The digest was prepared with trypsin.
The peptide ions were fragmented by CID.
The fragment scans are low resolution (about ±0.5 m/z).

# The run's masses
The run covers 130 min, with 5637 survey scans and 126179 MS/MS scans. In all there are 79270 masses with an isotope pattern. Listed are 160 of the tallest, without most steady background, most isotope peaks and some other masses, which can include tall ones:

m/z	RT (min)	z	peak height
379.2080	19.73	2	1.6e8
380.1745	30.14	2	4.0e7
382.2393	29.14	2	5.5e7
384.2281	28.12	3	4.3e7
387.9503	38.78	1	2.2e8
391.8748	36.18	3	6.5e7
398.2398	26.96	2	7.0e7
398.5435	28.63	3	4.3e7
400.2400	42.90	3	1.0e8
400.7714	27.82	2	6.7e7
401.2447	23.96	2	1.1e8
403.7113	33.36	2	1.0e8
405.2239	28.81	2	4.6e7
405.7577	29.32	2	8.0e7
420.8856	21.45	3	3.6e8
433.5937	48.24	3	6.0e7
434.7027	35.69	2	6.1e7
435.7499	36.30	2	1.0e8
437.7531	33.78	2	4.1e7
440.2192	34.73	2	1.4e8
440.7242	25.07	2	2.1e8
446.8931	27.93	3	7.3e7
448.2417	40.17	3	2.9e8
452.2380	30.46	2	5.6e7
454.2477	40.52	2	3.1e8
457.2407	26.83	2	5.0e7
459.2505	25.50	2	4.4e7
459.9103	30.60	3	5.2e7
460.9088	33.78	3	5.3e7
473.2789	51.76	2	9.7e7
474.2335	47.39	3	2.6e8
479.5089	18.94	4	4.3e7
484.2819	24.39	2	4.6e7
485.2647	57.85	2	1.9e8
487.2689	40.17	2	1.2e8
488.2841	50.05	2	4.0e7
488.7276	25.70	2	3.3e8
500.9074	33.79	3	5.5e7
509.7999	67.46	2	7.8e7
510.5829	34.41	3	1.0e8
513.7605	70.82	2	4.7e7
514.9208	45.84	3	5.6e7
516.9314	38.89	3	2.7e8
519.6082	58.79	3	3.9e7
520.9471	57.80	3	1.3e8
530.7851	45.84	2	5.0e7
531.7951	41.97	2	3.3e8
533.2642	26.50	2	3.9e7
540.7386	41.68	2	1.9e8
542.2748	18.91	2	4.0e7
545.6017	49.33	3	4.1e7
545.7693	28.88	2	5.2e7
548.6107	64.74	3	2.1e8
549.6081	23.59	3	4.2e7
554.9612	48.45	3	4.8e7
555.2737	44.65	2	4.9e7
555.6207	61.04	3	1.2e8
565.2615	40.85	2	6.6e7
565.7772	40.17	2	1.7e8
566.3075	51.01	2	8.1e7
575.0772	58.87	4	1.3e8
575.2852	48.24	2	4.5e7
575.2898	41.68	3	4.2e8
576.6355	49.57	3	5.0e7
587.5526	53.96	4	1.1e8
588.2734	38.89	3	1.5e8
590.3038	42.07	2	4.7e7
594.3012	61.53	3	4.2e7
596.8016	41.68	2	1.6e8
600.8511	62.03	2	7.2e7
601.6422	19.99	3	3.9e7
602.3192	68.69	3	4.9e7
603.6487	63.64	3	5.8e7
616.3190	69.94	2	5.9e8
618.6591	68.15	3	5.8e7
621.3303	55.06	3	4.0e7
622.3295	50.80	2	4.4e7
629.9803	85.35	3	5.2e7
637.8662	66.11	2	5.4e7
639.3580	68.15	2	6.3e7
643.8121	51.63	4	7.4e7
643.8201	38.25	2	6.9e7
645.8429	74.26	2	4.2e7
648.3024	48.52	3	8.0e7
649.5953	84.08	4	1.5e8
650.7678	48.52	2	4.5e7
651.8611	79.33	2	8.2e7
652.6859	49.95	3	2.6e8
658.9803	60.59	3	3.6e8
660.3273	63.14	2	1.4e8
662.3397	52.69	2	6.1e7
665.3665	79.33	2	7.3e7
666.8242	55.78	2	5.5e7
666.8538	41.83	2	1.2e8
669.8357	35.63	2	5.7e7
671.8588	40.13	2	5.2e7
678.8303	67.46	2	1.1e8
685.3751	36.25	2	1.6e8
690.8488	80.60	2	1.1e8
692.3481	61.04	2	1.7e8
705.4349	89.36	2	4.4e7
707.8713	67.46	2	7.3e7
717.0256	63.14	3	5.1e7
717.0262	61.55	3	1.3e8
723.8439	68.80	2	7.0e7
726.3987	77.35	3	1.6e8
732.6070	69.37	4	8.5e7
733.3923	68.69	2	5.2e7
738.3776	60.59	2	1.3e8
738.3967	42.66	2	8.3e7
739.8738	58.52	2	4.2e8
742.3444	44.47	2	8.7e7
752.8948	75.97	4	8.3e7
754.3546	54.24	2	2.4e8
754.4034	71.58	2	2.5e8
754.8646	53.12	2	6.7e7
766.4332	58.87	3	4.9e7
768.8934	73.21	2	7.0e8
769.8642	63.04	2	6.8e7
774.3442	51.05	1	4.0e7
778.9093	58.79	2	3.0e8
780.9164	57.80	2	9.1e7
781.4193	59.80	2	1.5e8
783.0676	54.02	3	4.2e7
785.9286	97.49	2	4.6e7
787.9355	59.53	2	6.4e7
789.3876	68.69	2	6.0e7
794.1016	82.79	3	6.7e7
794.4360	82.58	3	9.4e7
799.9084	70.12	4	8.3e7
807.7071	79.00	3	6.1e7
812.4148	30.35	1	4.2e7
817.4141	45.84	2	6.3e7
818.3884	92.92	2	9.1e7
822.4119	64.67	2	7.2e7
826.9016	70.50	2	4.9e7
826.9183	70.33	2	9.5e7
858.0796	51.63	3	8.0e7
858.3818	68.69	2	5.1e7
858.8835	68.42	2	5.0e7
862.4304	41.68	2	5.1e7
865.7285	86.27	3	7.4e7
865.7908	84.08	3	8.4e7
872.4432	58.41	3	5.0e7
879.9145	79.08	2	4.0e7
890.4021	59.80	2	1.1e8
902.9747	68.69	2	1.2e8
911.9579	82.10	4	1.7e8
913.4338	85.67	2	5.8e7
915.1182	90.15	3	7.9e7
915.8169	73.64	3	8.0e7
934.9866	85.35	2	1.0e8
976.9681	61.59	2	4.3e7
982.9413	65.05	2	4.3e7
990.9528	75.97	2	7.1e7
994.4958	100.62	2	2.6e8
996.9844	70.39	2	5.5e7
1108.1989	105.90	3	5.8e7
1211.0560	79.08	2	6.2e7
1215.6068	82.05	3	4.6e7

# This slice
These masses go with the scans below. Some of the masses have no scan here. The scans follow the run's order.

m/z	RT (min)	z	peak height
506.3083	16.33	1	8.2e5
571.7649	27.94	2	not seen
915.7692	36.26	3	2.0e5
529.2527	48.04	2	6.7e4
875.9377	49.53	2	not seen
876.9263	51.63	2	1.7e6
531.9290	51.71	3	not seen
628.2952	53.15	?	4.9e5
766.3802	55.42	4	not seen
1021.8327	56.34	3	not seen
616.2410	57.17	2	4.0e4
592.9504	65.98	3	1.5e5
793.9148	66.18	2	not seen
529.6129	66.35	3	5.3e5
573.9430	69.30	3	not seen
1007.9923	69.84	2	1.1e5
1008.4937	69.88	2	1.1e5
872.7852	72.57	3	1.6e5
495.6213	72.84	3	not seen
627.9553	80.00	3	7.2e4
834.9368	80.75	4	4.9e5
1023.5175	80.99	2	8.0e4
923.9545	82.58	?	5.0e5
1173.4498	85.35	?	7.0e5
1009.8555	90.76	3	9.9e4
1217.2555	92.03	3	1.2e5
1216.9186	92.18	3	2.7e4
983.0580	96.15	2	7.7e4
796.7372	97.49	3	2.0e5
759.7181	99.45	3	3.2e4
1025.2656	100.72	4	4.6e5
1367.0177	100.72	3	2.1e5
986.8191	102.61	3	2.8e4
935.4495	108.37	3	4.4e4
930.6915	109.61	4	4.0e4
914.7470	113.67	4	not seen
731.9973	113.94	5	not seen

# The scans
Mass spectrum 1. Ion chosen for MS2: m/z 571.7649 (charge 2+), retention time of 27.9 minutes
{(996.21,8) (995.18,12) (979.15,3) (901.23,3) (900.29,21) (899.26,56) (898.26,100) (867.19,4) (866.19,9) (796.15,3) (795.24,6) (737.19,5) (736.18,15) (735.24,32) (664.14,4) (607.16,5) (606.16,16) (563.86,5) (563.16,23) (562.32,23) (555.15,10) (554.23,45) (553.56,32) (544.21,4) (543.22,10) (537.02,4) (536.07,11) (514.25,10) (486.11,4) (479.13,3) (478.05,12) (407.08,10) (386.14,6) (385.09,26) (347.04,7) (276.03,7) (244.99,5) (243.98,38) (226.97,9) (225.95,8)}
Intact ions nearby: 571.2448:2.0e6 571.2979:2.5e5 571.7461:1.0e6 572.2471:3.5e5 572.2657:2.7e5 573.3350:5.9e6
Identified fragments: y2 +EK 276.03; y3 +A 347.04; y4 +M 478.05; y5 +K 606.16; y6 +E 735.24; y7 +Y 898.26; b2 +DQ 243.98; b3 +Y 407.08; b4 +E 536.07; b5 +K 664.14; b6 +M 795.24; b7 +A 866.19; b8 +E 995.18; b2-18 225.95; b2-17 226.97; precursor-18^2+ 562.32; y4 iso1 479.13; b4 iso1 537.02; y5 iso1 607.16; y6 iso1 736.18; b6 iso1 796.15; b7 iso1 867.19; y7 iso1 899.26; b8 iso1 996.21
Assignment: DQYEKMAEK picked at isotope +1
Confidence: 99%

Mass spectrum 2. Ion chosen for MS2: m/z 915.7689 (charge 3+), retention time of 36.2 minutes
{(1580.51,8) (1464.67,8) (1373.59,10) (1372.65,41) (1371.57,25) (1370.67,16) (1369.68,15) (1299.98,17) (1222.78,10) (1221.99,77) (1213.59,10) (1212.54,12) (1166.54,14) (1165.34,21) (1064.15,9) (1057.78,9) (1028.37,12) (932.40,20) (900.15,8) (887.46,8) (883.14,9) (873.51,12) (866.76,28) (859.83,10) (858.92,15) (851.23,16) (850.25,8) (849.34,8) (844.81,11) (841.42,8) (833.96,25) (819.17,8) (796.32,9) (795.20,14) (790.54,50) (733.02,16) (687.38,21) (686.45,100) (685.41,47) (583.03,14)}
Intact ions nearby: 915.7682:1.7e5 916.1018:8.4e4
Identified fragments: y10 1028.37; y11 +H 1165.34; b6 795.20; b7 +H 932.40; b12 1464.67; b13^2+ +D 790.54; b14^2+ +H 858.92; b15^2+ +G 887.46; b18^2+ +SEH 1064.15; b21^2+ +TVD 1221.99; b22^3+ +G 833.96; b23^2+ +V 1299.98; b23^3+ 866.76; b21-18^2+ 1212.54; b6 iso1 796.32; y11 iso1 1166.54
Assignment: LRQFHLHWGSSDDHGSEHTVDGVK picked at isotope +1
Confidence: 80%
Could also be: something unlisted - 20%

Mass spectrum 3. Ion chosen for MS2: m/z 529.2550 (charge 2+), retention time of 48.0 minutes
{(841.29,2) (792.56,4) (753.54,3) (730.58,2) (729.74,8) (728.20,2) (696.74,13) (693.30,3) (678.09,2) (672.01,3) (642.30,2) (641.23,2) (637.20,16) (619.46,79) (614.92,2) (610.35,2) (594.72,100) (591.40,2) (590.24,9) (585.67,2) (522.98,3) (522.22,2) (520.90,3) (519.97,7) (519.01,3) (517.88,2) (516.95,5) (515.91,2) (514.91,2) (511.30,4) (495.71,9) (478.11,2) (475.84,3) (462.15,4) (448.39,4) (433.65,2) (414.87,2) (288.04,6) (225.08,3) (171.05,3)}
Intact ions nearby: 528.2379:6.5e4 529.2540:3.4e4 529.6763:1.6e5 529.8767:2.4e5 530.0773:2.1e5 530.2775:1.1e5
Identified fragments: y4 478.11; y6 +SY 728.20; b6 693.30
Assignment: TDLSYLCSR
Confidence: 75%
Could also be: something unlisted - 25%

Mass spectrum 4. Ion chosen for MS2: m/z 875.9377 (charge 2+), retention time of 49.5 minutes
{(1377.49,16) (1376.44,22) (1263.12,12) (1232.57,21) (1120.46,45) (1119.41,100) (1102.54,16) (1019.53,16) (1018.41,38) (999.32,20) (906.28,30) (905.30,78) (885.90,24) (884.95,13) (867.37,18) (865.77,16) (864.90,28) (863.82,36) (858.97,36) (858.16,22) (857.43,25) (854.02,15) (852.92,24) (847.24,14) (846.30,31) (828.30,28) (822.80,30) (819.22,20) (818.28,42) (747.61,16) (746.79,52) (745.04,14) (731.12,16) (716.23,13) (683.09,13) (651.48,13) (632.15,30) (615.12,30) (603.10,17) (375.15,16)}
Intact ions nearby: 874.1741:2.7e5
Identified fragments: y3 +NNK 375.15; y5 +DI 603.10; y6 +Q 731.12; y7 +S 818.28; y8 +S 905.30; y9 +L 1018.41; y10 +T 1119.41; y11 +I 1232.57; y13^2+ +PY 746.79; b6 632.15; b8 +TL 846.30; b13 1376.44; b6-17 615.12; b7-17 716.23; b8-18 828.30; y7 iso1 819.22; b8 iso1 847.24; y8 iso1 906.28; y9 iso1 1019.53; y10 iso1 1120.46; b13 iso1 1377.49
Assignment: SGNPYITLSSQDINNK
Confidence: 99%

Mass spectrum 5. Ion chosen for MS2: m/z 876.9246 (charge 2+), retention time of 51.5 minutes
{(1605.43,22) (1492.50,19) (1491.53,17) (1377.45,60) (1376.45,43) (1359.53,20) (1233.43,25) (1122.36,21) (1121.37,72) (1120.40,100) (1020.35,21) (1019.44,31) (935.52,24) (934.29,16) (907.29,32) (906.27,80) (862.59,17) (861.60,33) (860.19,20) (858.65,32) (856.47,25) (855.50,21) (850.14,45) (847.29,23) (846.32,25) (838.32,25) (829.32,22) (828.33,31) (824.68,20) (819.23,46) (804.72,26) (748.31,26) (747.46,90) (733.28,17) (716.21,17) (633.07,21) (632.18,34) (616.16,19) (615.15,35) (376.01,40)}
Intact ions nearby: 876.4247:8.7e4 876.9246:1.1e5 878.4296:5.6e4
Identified fragments: y3 +N[+0.9840]NK 376.01; y7 819.23; y8 +S 906.27; y9 +L 1019.44; y10 +T 1120.40; y11 +I 1233.43; y13^2+ +PY 747.46; y14^2+ +N 804.72; b6 632.18; b7 +T 733.28; b8 +L 846.32; b13 1376.45; b14 +N[+0.9840] 1491.53; b6-17 615.15; b7-17 716.21; b8-18 828.33; b13-17 1359.53; y8 iso1 907.29; y10 iso1 1121.37; b14 iso1 1492.50
Assignment: SGNPYITLSSQDIN[+0.9840]NK picked at isotope +1
Confidence: 85%
Could also be: something unlisted - 15%

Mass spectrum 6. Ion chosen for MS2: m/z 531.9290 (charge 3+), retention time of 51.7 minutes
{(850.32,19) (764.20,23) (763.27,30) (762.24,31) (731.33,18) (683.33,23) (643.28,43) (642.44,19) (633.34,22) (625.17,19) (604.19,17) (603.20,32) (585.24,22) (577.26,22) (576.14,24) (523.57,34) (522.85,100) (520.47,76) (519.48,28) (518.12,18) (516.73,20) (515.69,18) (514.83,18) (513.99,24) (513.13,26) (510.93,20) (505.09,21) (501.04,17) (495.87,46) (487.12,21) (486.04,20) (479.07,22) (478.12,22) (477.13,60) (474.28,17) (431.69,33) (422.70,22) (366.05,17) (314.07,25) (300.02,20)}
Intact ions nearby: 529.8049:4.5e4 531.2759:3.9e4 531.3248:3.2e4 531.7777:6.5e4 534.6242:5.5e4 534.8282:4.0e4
Identified fragments: y4 474.28; y5 +E 603.20; y6 +Q 731.33; y6^2+ 366.05; b7^2+ 431.69; b8^2+ +Q 495.87; b10^2+ +EE 625.17; y5-18 585.24
Assignment: LHSFYDVQEEIGR picked at isotope +1
Confidence: 70%
Could also be: something unlisted - 30%

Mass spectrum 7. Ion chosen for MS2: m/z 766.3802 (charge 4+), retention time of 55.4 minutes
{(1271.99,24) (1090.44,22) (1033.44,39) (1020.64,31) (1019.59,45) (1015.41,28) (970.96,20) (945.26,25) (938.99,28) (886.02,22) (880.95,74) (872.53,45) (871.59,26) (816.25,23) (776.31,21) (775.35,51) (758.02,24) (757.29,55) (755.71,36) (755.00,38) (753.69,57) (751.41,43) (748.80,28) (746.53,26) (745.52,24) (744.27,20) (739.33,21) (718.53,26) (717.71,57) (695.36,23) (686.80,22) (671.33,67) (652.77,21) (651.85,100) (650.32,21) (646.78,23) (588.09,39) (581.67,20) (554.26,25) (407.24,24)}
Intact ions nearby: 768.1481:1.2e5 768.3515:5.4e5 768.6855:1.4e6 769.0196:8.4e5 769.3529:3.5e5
Identified fragments: y3 +FLK 407.24; y7 775.35; y9 +EE 1033.44; y13^2+ 695.36; y26^3+ 945.26; b10^2+ 554.26; b16^2+ 880.95; b24^2+ 1271.99; b10-17 1090.44; b18-18^2+ 970.96; b19^2+ or y9-18 1015.41; y7 iso1 776.31
Assignment: QTPEEPPKEAPPEDQSPTAEEPTGIFLK
Confidence: 90%

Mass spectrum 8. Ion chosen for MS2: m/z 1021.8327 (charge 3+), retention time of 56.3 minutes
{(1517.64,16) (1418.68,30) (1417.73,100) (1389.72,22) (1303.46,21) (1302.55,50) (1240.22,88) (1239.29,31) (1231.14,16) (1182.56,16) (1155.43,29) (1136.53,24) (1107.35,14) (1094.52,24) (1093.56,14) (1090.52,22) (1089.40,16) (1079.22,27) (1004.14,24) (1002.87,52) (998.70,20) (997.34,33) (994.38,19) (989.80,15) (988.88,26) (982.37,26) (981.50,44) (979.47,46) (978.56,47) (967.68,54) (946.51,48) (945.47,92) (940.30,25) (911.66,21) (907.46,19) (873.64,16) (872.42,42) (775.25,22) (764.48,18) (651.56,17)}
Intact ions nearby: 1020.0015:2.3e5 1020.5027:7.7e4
Identified fragments: y7 775.25; y12 1302.55; y13 +S 1389.72; y14 +Q 1517.64; y18^2+ 978.56; y23^2+ 1239.29; y26^3+ +PEE 945.47; b8 907.46; b10 +EA 1107.35; b10-18 1089.40; b10-17 1090.52; b14-18^2+ 764.48; b12^2+ or y12^2+ 651.56; y12 iso1 1303.46
Assignment: QTPEEPPKEAPPEDQSPTAEEPTGIFLK picked at isotope +1
Confidence: 85%
Could also be: something unlisted - 15%

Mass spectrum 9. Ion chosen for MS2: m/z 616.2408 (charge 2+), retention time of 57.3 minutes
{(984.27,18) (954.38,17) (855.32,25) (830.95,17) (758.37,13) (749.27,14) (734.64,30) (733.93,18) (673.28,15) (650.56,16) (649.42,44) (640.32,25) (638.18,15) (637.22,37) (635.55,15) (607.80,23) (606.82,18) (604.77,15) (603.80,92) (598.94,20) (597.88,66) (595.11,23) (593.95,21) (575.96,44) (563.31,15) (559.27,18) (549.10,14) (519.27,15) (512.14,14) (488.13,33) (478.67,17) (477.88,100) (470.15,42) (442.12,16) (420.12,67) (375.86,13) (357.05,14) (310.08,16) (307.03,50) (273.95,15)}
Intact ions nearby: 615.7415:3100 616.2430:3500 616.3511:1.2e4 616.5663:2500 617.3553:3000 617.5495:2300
Identified fragments: y5 637.22; y7 +SM 855.32; y8 +E 984.27; b3 +DME 375.86; b5 +SM 593.95; b6-18 673.28; precursor-18^2+ 606.82; y5 iso1 638.18
Assignment: DMESMPMMMK picked at isotope +1
Confidence: 40%
Could also be: something unlisted - 60%

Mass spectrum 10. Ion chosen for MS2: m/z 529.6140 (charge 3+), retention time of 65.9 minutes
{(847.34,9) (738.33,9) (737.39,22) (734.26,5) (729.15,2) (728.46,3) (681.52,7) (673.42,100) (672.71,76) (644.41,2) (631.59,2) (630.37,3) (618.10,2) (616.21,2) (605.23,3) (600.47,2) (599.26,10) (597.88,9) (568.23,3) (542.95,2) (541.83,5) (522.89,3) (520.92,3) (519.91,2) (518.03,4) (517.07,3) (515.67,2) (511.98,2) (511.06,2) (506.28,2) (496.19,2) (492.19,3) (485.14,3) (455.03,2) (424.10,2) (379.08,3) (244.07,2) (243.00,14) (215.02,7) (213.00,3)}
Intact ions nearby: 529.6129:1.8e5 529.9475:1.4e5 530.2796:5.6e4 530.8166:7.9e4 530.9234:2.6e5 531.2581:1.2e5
Identified fragments: y9^2+ 541.83; y10^2+ +D 599.26; y11^2+ +F 672.71; y12^2+ +E 737.39; b2 +IE 243.00
Assignment: IEFDICYTSVLKR
Confidence: 99%

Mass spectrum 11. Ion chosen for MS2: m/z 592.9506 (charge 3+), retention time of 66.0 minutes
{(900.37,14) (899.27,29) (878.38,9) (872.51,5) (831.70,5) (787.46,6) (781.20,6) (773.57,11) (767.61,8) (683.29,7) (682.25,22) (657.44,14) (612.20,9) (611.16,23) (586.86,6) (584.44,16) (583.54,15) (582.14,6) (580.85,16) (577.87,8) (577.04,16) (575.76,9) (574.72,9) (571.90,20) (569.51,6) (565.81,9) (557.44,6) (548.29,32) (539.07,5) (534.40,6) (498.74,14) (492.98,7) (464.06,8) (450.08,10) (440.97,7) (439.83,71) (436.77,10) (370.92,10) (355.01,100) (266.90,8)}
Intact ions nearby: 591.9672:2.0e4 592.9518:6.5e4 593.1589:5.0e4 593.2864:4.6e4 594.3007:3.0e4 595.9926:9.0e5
Identified fragments: y3 +EC[+57.0215]R 464.06; y4 +F 611.16; y5 +A 682.25; y6 +V 781.20; y7 +P 878.38; y7^2+ 439.83; y14^2+ 831.70; b5 582.14; b8 +LGF 899.27; b8^2+ 450.08; b9^2+ +P 498.74; b10^2+ +V 548.29; b11^2+ +A 583.54; b12^2+ +F 657.44; b11-18^2+ 574.72; y4 iso1 612.20; y5 iso1 683.29; b8 iso1 900.37
Assignment: DVHETLGFPVAFEC[+57.0215]R
Confidence: 99%

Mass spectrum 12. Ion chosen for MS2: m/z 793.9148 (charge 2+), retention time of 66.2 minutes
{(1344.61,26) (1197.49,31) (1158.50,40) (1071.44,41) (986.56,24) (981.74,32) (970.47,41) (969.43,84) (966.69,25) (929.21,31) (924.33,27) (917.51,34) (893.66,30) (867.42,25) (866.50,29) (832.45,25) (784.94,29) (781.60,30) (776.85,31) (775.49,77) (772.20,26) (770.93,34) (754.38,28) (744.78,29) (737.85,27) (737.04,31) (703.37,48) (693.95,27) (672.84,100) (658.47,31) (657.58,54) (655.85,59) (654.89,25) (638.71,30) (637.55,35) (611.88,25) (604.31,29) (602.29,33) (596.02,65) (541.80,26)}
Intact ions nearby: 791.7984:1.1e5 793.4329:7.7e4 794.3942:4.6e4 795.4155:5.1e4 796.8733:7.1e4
Identified fragments: y5 602.29; y6 +T 703.37; y7 +Y 866.50; y8 +C 969.43; y9^2+ +I 541.80; y10 +D 1197.49; y11 +F 1344.61; y11^2+ 672.84; precursor-18^2+ 784.94; y8 iso1 970.47
Assignment: IEFDICYTSVLKR
Confidence: 99%

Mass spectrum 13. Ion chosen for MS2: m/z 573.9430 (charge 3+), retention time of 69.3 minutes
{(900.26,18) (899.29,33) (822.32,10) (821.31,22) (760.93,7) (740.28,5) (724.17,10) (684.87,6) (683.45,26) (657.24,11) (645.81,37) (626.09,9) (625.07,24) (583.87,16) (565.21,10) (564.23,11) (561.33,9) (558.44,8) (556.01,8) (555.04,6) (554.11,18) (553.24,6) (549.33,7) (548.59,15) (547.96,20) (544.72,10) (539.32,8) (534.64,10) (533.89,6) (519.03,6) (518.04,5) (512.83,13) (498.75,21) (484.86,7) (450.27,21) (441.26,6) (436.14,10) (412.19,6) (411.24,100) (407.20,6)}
Relative to scan 11, this peptide measures about 57.02 Da lighter. The peaks in common include scan 11's b8, b8^2+, b9^2+, b11^2+ and b12^2+. Moved by the same mass: that scan's y3 to 407.20, y4 to 554.11, y5 to 625.07, y6 to 724.17, y7 to 821.31.
Identified fragments: y3 +ECR 407.20; y4 +F 554.11; y5 +A 625.07; y6 +V 724.17; y7 +P 821.31; y7^2+ 411.24; y8^2+ +F 484.86; y12^2+ 684.87; b8 899.29; b8^2+ 450.27; b9^2+ +P 498.75; b11^2+ +VA 583.87; b12^2+ +F 657.24; b8-18^2+ 441.26; b10-18^2+ 539.32; y4 iso1 555.04; y5 iso1 626.09; y7 iso1 822.32; b8 iso1 900.26
Assignment: DVHETLGFPVAFECR
Confidence: 99%

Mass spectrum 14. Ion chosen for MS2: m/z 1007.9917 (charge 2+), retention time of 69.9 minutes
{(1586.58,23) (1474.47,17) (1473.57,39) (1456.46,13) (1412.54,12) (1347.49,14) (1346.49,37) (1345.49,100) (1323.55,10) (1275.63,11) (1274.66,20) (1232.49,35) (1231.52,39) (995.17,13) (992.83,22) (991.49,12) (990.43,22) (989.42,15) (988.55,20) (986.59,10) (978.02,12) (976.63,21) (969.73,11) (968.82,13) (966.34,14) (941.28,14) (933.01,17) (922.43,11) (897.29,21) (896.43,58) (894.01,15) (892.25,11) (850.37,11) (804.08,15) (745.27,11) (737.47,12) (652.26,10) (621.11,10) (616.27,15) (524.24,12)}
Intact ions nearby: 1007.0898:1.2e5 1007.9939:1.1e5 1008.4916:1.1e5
Identified fragments: y5 621.11; y8 +AEA 892.25; y12 1345.49; y13 +Q 1473.57; y13^2+ 737.47; y14 +I 1586.58; y16^2+ +TV 894.01; b12 1323.55; y11-17 1231.52; y13-17 1456.46; b5-18 524.24; b6-18 652.26; b9-18 990.43; y11-17 iso1 1232.49; y12 iso1 1346.49; y13 iso1 1474.47
Assignment: EVTVIQPLQDAEAMEEGR
Confidence: 90%

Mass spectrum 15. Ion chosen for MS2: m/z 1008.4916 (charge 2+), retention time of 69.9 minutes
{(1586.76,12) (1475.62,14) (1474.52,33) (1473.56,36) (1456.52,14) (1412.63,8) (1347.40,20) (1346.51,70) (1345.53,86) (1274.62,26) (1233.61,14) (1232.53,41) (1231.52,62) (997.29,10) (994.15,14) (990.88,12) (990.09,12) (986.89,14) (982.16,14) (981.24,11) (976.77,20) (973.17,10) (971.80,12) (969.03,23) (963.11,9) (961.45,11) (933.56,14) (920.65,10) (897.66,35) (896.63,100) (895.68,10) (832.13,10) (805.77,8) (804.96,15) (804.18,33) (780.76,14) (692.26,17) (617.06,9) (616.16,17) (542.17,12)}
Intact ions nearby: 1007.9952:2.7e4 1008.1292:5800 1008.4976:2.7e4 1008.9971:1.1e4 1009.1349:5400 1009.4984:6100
Identified fragments: no ion series assigned
Assignment: unknown

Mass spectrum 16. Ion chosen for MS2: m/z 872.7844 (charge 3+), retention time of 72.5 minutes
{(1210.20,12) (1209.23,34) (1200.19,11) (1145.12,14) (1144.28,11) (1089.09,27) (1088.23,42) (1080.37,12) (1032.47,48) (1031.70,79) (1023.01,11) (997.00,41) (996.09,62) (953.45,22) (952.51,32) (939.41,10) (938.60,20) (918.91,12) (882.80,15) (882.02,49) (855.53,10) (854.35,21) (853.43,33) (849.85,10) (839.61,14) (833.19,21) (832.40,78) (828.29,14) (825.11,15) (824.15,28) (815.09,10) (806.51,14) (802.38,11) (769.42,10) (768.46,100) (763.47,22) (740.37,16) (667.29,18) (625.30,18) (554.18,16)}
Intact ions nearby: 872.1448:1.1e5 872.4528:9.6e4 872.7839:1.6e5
Identified fragments: y6 802.38; y11^2+ 667.29; y13^2+ +N[+0.9840]S 768.46; y14^2+ +Q 832.40; y15^2+ +V 882.02; y16^2+ +I 938.60; y17^2+ +D 996.09; y18^2+ +A 1031.70; y19^2+ +L 1088.23; y20^3+ +L 763.47; y21^2+ +E 1209.23; y22^3+ +V 839.61; b5 554.18; b6 +A 625.30; b7 +D 740.37; b8 +I 853.43; b9 +V 952.51; y21-18^2+ 1200.19; b15^2+ or y21^3+ 806.51; b8 iso1 854.35; b9 iso1 953.45
Assignment: VVELLADIVQN[+0.9840]SSLEDSQIEKER picked at isotope +1
Confidence: 85%
Could also be: something unlisted - 15%

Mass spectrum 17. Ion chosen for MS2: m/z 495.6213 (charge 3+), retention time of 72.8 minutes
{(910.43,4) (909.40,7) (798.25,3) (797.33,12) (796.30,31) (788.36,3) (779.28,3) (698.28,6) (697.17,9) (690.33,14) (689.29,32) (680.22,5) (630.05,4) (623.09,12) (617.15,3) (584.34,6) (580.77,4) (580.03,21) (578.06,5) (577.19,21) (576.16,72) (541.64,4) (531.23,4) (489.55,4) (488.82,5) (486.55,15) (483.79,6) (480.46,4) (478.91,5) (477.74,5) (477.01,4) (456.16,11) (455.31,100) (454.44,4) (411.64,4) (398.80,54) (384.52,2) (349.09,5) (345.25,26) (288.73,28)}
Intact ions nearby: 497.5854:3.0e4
Identified fragments: y5 576.16; y5^2+ 288.73; y6 +I 689.29; y6^2+ 345.25; y7 +V 788.36; b7 697.17; b7^2+ 349.09; b8 +V 796.30; b8^2+ 398.80; b9 +I 909.40; b9^2+ 455.31; b7-17 680.22; b8-17 779.28; y6 iso1 690.33; b8 iso1 797.33; b9 iso1 910.43
Assignment: VGEALNLVIPFQGK
Confidence: 90%

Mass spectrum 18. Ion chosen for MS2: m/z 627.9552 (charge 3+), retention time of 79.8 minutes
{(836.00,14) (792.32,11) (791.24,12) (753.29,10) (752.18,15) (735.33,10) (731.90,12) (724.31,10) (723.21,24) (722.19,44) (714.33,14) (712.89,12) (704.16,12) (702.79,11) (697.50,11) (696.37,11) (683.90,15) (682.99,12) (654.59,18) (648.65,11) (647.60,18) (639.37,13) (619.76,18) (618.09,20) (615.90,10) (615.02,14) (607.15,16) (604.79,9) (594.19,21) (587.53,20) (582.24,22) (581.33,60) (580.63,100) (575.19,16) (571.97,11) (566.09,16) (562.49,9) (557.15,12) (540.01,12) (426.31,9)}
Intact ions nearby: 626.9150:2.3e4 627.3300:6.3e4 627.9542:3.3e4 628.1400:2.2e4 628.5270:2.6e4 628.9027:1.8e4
Identified fragments: y7 752.18; y8^2+ +V 426.31; y11^2+ +PPD 580.63; b5 575.19; b6 +F 722.19; b11^2+ 594.19; b6-18 704.16; b6 iso1 723.21
Assignment: N[+0.9840]MWAAFPPDVGGNVDYK
Confidence: 70%
Could also be: something unlisted - 30%

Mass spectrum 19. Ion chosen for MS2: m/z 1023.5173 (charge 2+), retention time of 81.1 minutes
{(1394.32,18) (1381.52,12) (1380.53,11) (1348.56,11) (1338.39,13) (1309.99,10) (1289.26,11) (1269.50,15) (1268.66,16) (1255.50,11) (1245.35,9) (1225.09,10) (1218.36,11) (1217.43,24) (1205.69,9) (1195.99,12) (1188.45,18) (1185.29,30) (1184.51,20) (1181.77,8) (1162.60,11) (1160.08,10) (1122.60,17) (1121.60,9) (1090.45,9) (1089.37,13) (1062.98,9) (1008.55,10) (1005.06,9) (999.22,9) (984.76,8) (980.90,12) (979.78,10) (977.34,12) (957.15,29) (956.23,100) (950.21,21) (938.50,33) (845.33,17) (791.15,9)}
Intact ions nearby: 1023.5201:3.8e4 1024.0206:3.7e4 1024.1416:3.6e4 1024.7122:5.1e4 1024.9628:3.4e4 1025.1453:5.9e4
Identified fragments: y7 791.15; y10 +NIA 1089.37; y12 +GA 1217.43; y13 +M 1348.56; y18^2+ 938.50; b12 1184.51; b13 +A 1255.50; y10 iso1 1090.45; y12 iso1 1218.36
Assignment: GIPMSVLMGANIASEVAEEK
Confidence: 85%
Could also be: something unlisted - 15%

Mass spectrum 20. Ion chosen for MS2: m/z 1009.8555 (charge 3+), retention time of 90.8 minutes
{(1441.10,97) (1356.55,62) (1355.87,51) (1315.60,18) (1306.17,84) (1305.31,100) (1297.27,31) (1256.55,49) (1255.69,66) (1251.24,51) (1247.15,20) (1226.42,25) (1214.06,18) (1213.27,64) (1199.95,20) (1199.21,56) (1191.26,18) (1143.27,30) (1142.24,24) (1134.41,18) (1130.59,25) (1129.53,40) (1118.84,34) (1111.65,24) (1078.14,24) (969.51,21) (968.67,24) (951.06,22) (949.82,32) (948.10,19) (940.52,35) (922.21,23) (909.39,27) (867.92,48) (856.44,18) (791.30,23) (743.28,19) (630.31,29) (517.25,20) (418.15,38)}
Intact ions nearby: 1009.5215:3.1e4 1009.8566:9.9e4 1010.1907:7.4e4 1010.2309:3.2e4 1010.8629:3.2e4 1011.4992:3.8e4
Identified fragments: y4 418.15; y5 +V 517.25; y6 +L 630.31; y7 +I 743.28; y10 +EQE 1129.53; y12 +SV 1315.60; b14^2+ 791.30; b15^2+ +M 856.44; b17^2+ +SV 949.82; b19^2+ +EQ 1078.14; b20^2+ +E 1142.24; b21^2+ +I 1199.21; b22^2+ +L 1255.69; b23^2+ +V 1305.31; b24^2+ +T 1355.87; b26^2+ +GI 1441.10; y10-18 1111.65; y16-18^2+ 909.39; b17-18^2+ 940.52; y10 iso1 1130.59
Assignment: QFAPIHAEAPEFIEMSVEQEILVTGIK picked at isotope +1
Confidence: 90%

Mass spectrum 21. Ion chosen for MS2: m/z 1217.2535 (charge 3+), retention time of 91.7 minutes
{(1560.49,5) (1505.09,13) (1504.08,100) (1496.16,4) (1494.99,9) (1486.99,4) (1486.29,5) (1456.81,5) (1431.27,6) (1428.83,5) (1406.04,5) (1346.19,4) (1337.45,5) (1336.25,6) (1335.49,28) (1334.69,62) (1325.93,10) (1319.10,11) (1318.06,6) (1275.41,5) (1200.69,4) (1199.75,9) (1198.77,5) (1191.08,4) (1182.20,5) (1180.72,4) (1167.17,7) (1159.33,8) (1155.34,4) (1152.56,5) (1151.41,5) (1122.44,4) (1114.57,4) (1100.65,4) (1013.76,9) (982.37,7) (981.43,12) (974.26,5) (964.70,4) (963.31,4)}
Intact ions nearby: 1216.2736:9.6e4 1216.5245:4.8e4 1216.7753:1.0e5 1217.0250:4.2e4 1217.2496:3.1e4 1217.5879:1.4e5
Identified fragments: y24^2+ 1334.69; y27^2+ +PQI 1504.08; y28^2+ +I 1560.49; b9 981.43; b21^2+ 1167.17; y27-18^2+ 1494.99; y24-18^2+ or y24-17^2+ 1325.93; b9 iso1 982.37
Assignment: DITTVIPQIPPDNANIIEC[+57.0215]IDNSGVYTNEYGGR picked at isotope +1
Confidence: 30%
Could also be: DITTVIPQIPPDNANIIEC[+57.0215]IDN[+0.9840]SGVYTNEYGGR - 5%; DITTVIPQ[+0.9840]IPPDNANIIEC[+57.0215]IDNSGVYTNEYGGR - 5%; something unlisted - 60%

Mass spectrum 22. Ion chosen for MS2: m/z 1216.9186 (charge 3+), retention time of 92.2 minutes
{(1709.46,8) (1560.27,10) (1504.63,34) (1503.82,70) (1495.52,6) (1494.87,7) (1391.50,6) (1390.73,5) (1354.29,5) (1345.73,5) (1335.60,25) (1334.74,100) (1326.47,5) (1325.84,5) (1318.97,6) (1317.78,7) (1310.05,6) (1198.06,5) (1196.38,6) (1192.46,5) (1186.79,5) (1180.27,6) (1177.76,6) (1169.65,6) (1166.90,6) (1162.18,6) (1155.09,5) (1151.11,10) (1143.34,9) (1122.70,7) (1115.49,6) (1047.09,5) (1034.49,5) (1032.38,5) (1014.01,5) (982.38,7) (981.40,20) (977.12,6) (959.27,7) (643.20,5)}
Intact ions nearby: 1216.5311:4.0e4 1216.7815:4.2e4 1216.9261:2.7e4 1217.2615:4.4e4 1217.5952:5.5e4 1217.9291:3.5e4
Identified fragments: y8 959.27; y10 +GV 1115.49; y21^2+ 1180.27; y24^2+ +PPD 1334.74; y27^2+ +PQI 1503.82; y28^2+ +I 1560.27; b6 643.20; b9 +PQI 981.40; b21^2+ 1166.90; b25^2+ 1345.73; b31^2+ 1709.46; b9 iso1 982.38
Assignment: DITTVIPQIPPDNANIIEC[+57.0215]IDNSGVYTNEYGGR
Confidence: 90%

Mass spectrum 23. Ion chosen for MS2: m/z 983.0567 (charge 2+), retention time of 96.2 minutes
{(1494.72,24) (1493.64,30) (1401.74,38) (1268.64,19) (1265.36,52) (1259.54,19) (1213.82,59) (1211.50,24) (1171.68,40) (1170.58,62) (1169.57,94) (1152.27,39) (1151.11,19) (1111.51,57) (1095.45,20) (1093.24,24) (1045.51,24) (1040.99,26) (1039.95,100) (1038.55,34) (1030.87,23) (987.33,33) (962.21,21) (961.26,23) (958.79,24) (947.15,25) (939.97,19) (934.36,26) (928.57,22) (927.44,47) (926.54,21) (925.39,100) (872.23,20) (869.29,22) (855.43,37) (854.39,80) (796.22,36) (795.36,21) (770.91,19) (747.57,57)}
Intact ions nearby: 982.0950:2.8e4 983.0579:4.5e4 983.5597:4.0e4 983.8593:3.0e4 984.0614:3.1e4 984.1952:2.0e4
Identified fragments: y8 854.39; y9 +A 925.39; y10 +L 1038.55; y11 +M 1169.57; y12 +V 1268.64; y14 +PQ 1493.64; y14^2+ 747.57; b7 796.22; b8 +M 927.44; b10 +LA 1111.51; y8 iso1 855.43; b8 iso1 928.57; y11 iso1 1170.58; y14 iso1 1494.72
Assignment: IN[+0.9840]QDPQVMLAPLISIALK
Confidence: 35%
Could also be: INQ[+0.9840]DPQVMLAPLISIALK - 30%; INQDPQ[+0.9840]VMLAPLISIALK - 20%; something unlisted - 15%

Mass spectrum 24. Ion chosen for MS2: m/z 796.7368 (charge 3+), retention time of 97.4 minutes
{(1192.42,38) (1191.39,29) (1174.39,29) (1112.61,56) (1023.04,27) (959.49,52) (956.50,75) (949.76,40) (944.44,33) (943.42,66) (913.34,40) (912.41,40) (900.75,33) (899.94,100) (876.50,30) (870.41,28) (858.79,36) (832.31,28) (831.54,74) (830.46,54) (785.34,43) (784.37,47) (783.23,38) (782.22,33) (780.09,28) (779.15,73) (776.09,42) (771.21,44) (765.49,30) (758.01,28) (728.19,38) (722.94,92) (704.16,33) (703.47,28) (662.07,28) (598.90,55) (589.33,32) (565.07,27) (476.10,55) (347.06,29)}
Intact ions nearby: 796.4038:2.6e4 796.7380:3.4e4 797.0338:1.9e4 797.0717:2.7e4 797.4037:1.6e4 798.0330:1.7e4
Identified fragments: y3 +SLK 347.06; y4 +E 476.10; y5 +L 589.33; y7 +QL 830.46; y8 +L 943.42; y11^2+ +PGV 598.90; y16^2+ 858.79; b11 1191.39; b14^2+ +PGV 722.94; b15^2+ +L 779.15; b17^2+ +QL 899.94; b18^2+ +L 956.50; b11-17 1174.39; y8 iso1 944.44
Assignment: ELDLSNNC[+57.0215]MGGPGVLQLLESLK picked at isotope +1
Confidence: 90%

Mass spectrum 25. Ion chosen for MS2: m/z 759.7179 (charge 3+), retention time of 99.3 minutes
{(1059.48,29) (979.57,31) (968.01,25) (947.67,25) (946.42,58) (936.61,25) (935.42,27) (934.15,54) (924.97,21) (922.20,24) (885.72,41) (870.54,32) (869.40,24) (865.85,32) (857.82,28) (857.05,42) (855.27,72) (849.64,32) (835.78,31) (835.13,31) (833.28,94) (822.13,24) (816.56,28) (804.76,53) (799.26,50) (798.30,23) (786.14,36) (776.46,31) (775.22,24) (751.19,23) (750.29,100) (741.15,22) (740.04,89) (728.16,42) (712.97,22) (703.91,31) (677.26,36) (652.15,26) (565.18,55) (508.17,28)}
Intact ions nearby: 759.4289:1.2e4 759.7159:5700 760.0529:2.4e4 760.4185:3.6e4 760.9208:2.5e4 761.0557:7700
Identified fragments: y4 508.17; y5 +G 565.18; y6 +Y 728.16; y7 +A 799.26; y8 +A 870.54; b15^2+ 740.04; b16^2+ +A 775.22; b17^2+ +Y 857.05; b18^2+ +G 885.72
Assignment: LAACFLDSMATLGLAAYGYGIR
Confidence: 60%
Could also be: something unlisted - 40%

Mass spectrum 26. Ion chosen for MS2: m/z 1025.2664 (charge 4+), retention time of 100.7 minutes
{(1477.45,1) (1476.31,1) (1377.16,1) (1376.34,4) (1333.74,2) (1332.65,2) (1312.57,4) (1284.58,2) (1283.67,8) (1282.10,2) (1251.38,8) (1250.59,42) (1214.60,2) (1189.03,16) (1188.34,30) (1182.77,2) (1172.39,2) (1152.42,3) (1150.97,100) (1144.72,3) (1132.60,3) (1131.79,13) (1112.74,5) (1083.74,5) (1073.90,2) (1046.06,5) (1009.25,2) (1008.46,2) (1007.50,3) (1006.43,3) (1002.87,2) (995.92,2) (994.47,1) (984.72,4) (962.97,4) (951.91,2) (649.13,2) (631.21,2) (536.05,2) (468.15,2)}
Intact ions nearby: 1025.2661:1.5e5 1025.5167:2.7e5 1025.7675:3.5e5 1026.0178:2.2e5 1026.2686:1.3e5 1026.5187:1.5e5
Identified fragments: y21^2+ 1282.10; y23^2+ +ST 1376.34; y25^3+ +SL 984.72; y27^3+ +LA 1046.06; y28^3+ +I 1083.74; y29^3+ +S 1112.74; y30^3+ +G 1131.79; y31^3+ +G 1150.97; y32^3+ +I 1188.34; y33^3+ +W 1250.59; y35^3+ +SV 1312.57
Assignment: YSVWIGGSILASLSTFQQMWITKQEYDEAGPSIVHR
Confidence: 90%

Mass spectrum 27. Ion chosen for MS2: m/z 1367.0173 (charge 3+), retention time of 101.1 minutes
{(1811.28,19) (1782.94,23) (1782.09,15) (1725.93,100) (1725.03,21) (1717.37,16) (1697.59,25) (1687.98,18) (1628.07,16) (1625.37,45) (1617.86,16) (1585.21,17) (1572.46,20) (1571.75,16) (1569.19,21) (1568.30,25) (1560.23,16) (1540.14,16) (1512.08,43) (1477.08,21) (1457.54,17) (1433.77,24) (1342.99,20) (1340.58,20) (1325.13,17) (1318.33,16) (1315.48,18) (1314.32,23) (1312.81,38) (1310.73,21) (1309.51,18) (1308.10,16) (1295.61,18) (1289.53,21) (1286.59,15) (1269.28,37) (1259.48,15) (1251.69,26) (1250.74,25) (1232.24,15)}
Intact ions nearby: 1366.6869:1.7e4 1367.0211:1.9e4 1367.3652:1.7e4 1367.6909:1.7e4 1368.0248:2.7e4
Identified fragments: y26^2+ 1512.08; y27^2+ +L 1568.30; y32^2+ 1782.09; y35^3+ +SVW 1312.81
Assignment: YSVWIGGSILASLSTFQQMWITKQEYDEAGPSIVHR picked at isotope +1
Confidence: 15%
Could also be: YSVWIGGSILASLSTFQQMWITKQ[+0.9840]EYDEAGPSIVHR - 15%; YSVWIGGSILASLSTFQ[+0.9840]QMWITKQEYDEAGPSIVHR - 10%; YSVWIGGSILASLSTFQQ[+0.9840]MWITKQEYDEAGPSIVHR - 10%; something unlisted - 50%

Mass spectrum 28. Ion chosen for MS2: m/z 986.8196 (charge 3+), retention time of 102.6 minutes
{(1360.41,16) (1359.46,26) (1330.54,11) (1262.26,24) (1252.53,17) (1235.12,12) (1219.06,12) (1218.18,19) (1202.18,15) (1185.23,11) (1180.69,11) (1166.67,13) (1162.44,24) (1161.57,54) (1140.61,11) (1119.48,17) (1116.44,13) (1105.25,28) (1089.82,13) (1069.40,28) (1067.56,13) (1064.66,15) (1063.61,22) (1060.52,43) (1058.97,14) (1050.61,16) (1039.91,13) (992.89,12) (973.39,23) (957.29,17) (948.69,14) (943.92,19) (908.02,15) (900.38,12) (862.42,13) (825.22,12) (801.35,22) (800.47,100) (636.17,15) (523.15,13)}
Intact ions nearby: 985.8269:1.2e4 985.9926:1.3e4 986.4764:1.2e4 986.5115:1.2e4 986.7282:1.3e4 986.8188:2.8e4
Identified fragments: y4 523.15; y5 +L 636.17; y15^2+ 862.42; y19^2+ 1116.44; y20^2+ +Q 1180.69; b19^2+ 1105.25; b20^2+ +I 1161.57; b21^2+ +L 1218.18; y10-18 1119.48; b18-18^2+ 1060.52; b18^2+ or b9-18 1069.40
Assignment: IQENIQVFDFQLSEEDMAAILSFNR picked at isotope +1
Confidence: 90%

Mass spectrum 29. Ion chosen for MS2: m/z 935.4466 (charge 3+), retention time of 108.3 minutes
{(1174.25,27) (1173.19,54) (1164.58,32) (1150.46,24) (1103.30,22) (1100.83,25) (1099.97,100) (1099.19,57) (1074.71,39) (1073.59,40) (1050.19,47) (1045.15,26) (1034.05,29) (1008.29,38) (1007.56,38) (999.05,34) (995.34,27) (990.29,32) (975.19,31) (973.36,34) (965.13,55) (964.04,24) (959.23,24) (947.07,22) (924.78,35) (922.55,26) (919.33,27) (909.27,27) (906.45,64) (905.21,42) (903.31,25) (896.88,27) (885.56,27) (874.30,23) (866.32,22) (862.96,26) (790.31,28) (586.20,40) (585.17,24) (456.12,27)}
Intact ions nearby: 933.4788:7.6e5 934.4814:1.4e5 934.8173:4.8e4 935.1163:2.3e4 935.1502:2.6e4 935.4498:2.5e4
Identified fragments: y8 866.32; y9 +E 995.34; y18^2+ 1008.29; y19^2+ +M 1073.59; b7 790.31; b16^2+ 905.21; y11-17 1150.46
Assignment: EALMDVMPYVDILFGN[+0.9840]ETEAATFAR
Confidence: 25%
Could also be: EALMDVMPYVDILFGNETEAATFAR picked at isotope +1 - 15%; something unlisted - 60%

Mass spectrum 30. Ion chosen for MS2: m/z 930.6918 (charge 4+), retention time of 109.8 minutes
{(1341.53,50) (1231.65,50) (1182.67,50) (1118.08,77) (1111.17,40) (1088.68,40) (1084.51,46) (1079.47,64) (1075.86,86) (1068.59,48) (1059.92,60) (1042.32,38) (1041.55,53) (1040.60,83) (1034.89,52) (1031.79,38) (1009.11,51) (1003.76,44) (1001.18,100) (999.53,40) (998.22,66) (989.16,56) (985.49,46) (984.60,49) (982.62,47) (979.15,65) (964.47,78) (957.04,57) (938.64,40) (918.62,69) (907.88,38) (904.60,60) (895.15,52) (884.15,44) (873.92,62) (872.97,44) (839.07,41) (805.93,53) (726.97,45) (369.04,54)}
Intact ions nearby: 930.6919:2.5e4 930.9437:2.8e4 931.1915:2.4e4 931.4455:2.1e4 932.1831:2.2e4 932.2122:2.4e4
Identified fragments: y3 +PPR 369.04; y10 1040.60; y16^2+ 873.92; y17^2+ +E 938.64; y19^2+ +EY 1084.51; b29^3+ 1118.08; y10 iso1 1041.55
Assignment: REEMVLDDSAKFMEYEMDLTFVGVVGMLDPPR
Confidence: 90%

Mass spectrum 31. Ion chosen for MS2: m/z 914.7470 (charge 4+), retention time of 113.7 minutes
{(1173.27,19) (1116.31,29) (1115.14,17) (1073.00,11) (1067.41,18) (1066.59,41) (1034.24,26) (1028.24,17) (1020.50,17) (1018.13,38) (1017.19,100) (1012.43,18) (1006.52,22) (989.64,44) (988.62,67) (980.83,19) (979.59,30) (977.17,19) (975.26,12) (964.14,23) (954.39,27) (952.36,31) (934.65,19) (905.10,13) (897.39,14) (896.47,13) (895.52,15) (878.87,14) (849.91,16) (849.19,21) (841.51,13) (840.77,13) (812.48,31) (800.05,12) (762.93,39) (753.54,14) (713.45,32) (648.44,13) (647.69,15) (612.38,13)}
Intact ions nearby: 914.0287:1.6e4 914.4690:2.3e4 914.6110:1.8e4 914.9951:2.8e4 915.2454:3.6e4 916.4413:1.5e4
Identified fragments: y17^2+ 988.62; y18^2+ +G 1017.19; y19^2+ +V 1066.59; y20^2+ +V 1116.31; y29^3+ 1034.24; b17^2+ 812.48; y14^2+ or y22-18^3+ 800.05
Assignment: TPTSAVEQAVGISAIVVGFMVPAGWVLAHLESYKK
Confidence: 60%
Could also be: something unlisted - 40%

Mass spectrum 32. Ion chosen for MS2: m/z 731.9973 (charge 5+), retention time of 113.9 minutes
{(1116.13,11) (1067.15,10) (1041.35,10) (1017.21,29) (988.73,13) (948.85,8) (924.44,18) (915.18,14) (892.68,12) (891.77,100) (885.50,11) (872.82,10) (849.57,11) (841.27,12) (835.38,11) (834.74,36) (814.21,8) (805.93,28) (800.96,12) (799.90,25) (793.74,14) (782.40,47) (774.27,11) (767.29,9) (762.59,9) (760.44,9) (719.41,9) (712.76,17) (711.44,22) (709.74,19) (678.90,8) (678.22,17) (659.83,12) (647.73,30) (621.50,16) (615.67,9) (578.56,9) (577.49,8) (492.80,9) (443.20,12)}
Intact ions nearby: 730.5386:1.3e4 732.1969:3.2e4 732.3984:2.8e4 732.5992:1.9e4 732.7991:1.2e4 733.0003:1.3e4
Identified fragments: y6 767.29; y15^2+ 849.57; y17^2+ +FM 988.73; y18^2+ +G 1017.21; y20^2+ +VV 1116.13; y21^3+ +I 782.40; y23^3+ +SA 834.74; y24^3+ +I 872.82; y25^3+ +G 891.77; b8 814.21; b9 +A 885.50; b11 +VG 1041.35; b18^2+ 841.27
Assignment: TPTSAVEQAVGISAIVVGFMVPAGWVLAHLESYKK
Confidence: 90%

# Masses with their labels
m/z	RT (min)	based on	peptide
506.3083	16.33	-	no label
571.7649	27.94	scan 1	DQYEKMAEK picked at isotope +1
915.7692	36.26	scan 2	LRQFHLHWGSSDDHGSEHTVDGVK picked at isotope +1 (uncertain)
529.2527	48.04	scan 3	TDLSYLCSR (uncertain)
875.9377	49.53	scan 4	SGNPYITLSSQDINNK
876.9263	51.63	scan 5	SGNPYITLSSQDIN[+0.9840]NK picked at isotope +1
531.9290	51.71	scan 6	LHSFYDVQEEIGR picked at isotope +1 (uncertain)
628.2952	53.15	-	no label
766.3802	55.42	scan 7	QTPEEPPKEAPPEDQSPTAEEPTGIFLK
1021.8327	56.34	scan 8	QTPEEPPKEAPPEDQSPTAEEPTGIFLK picked at isotope +1
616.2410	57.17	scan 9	DMESMPMMMK picked at isotope +1 (only a guess)
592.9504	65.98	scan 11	DVHETLGFPVAFEC[+57.0215]R
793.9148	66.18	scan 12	IEFDICYTSVLKR
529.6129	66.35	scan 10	IEFDICYTSVLKR
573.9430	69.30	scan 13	DVHETLGFPVAFECR
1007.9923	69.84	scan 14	EVTVIQPLQDAEAMEEGR
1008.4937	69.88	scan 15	no label
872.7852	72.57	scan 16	VVELLADIVQN[+0.9840]SSLEDSQIEKER picked at isotope +1
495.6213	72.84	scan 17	VGEALNLVIPFQGK
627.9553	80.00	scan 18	N[+0.9840]MWAAFPPDVGGNVDYK (uncertain)
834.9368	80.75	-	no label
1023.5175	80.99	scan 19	GIPMSVLMGANIASEVAEEK
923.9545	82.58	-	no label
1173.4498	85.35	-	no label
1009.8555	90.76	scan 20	QFAPIHAEAPEFIEMSVEQEILVTGIK picked at isotope +1
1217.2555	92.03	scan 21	DITTVIPQIPPDNANIIEC[+57.0215]IDNSGVYTNEYGGR picked at isotope +1 (only a guess)
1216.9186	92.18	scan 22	DITTVIPQIPPDNANIIEC[+57.0215]IDNSGVYTNEYGGR
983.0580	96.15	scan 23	IN[+0.9840]QDPQVMLAPLISIALK (site uncertain)
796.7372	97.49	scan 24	ELDLSNNC[+57.0215]MGGPGVLQLLESLK picked at isotope +1
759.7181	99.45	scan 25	LAACFLDSMATLGLAAYGYGIR (uncertain)
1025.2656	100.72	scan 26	YSVWIGGSILASLSTFQQMWITKQEYDEAGPSIVHR
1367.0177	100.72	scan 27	YSVWIGGSILASLSTFQQMWITKQEYDEAGPSIVHR picked at isotope +1 (only a guess)
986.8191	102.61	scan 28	IQENIQVFDFQLSEEDMAAILSFNR picked at isotope +1
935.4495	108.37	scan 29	EALMDVMPYVDILFGN[+0.9840]ETEAATFAR (only a guess)
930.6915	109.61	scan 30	REEMVLDDSAKFMEYEMDLTFVGVVGMLDPPR
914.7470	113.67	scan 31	TPTSAVEQAVGISAIVVGFMVPAGWVLAHLESYKK (uncertain)
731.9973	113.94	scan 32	TPTSAVEQAVGISAIVVGFMVPAGWVLAHLESYKK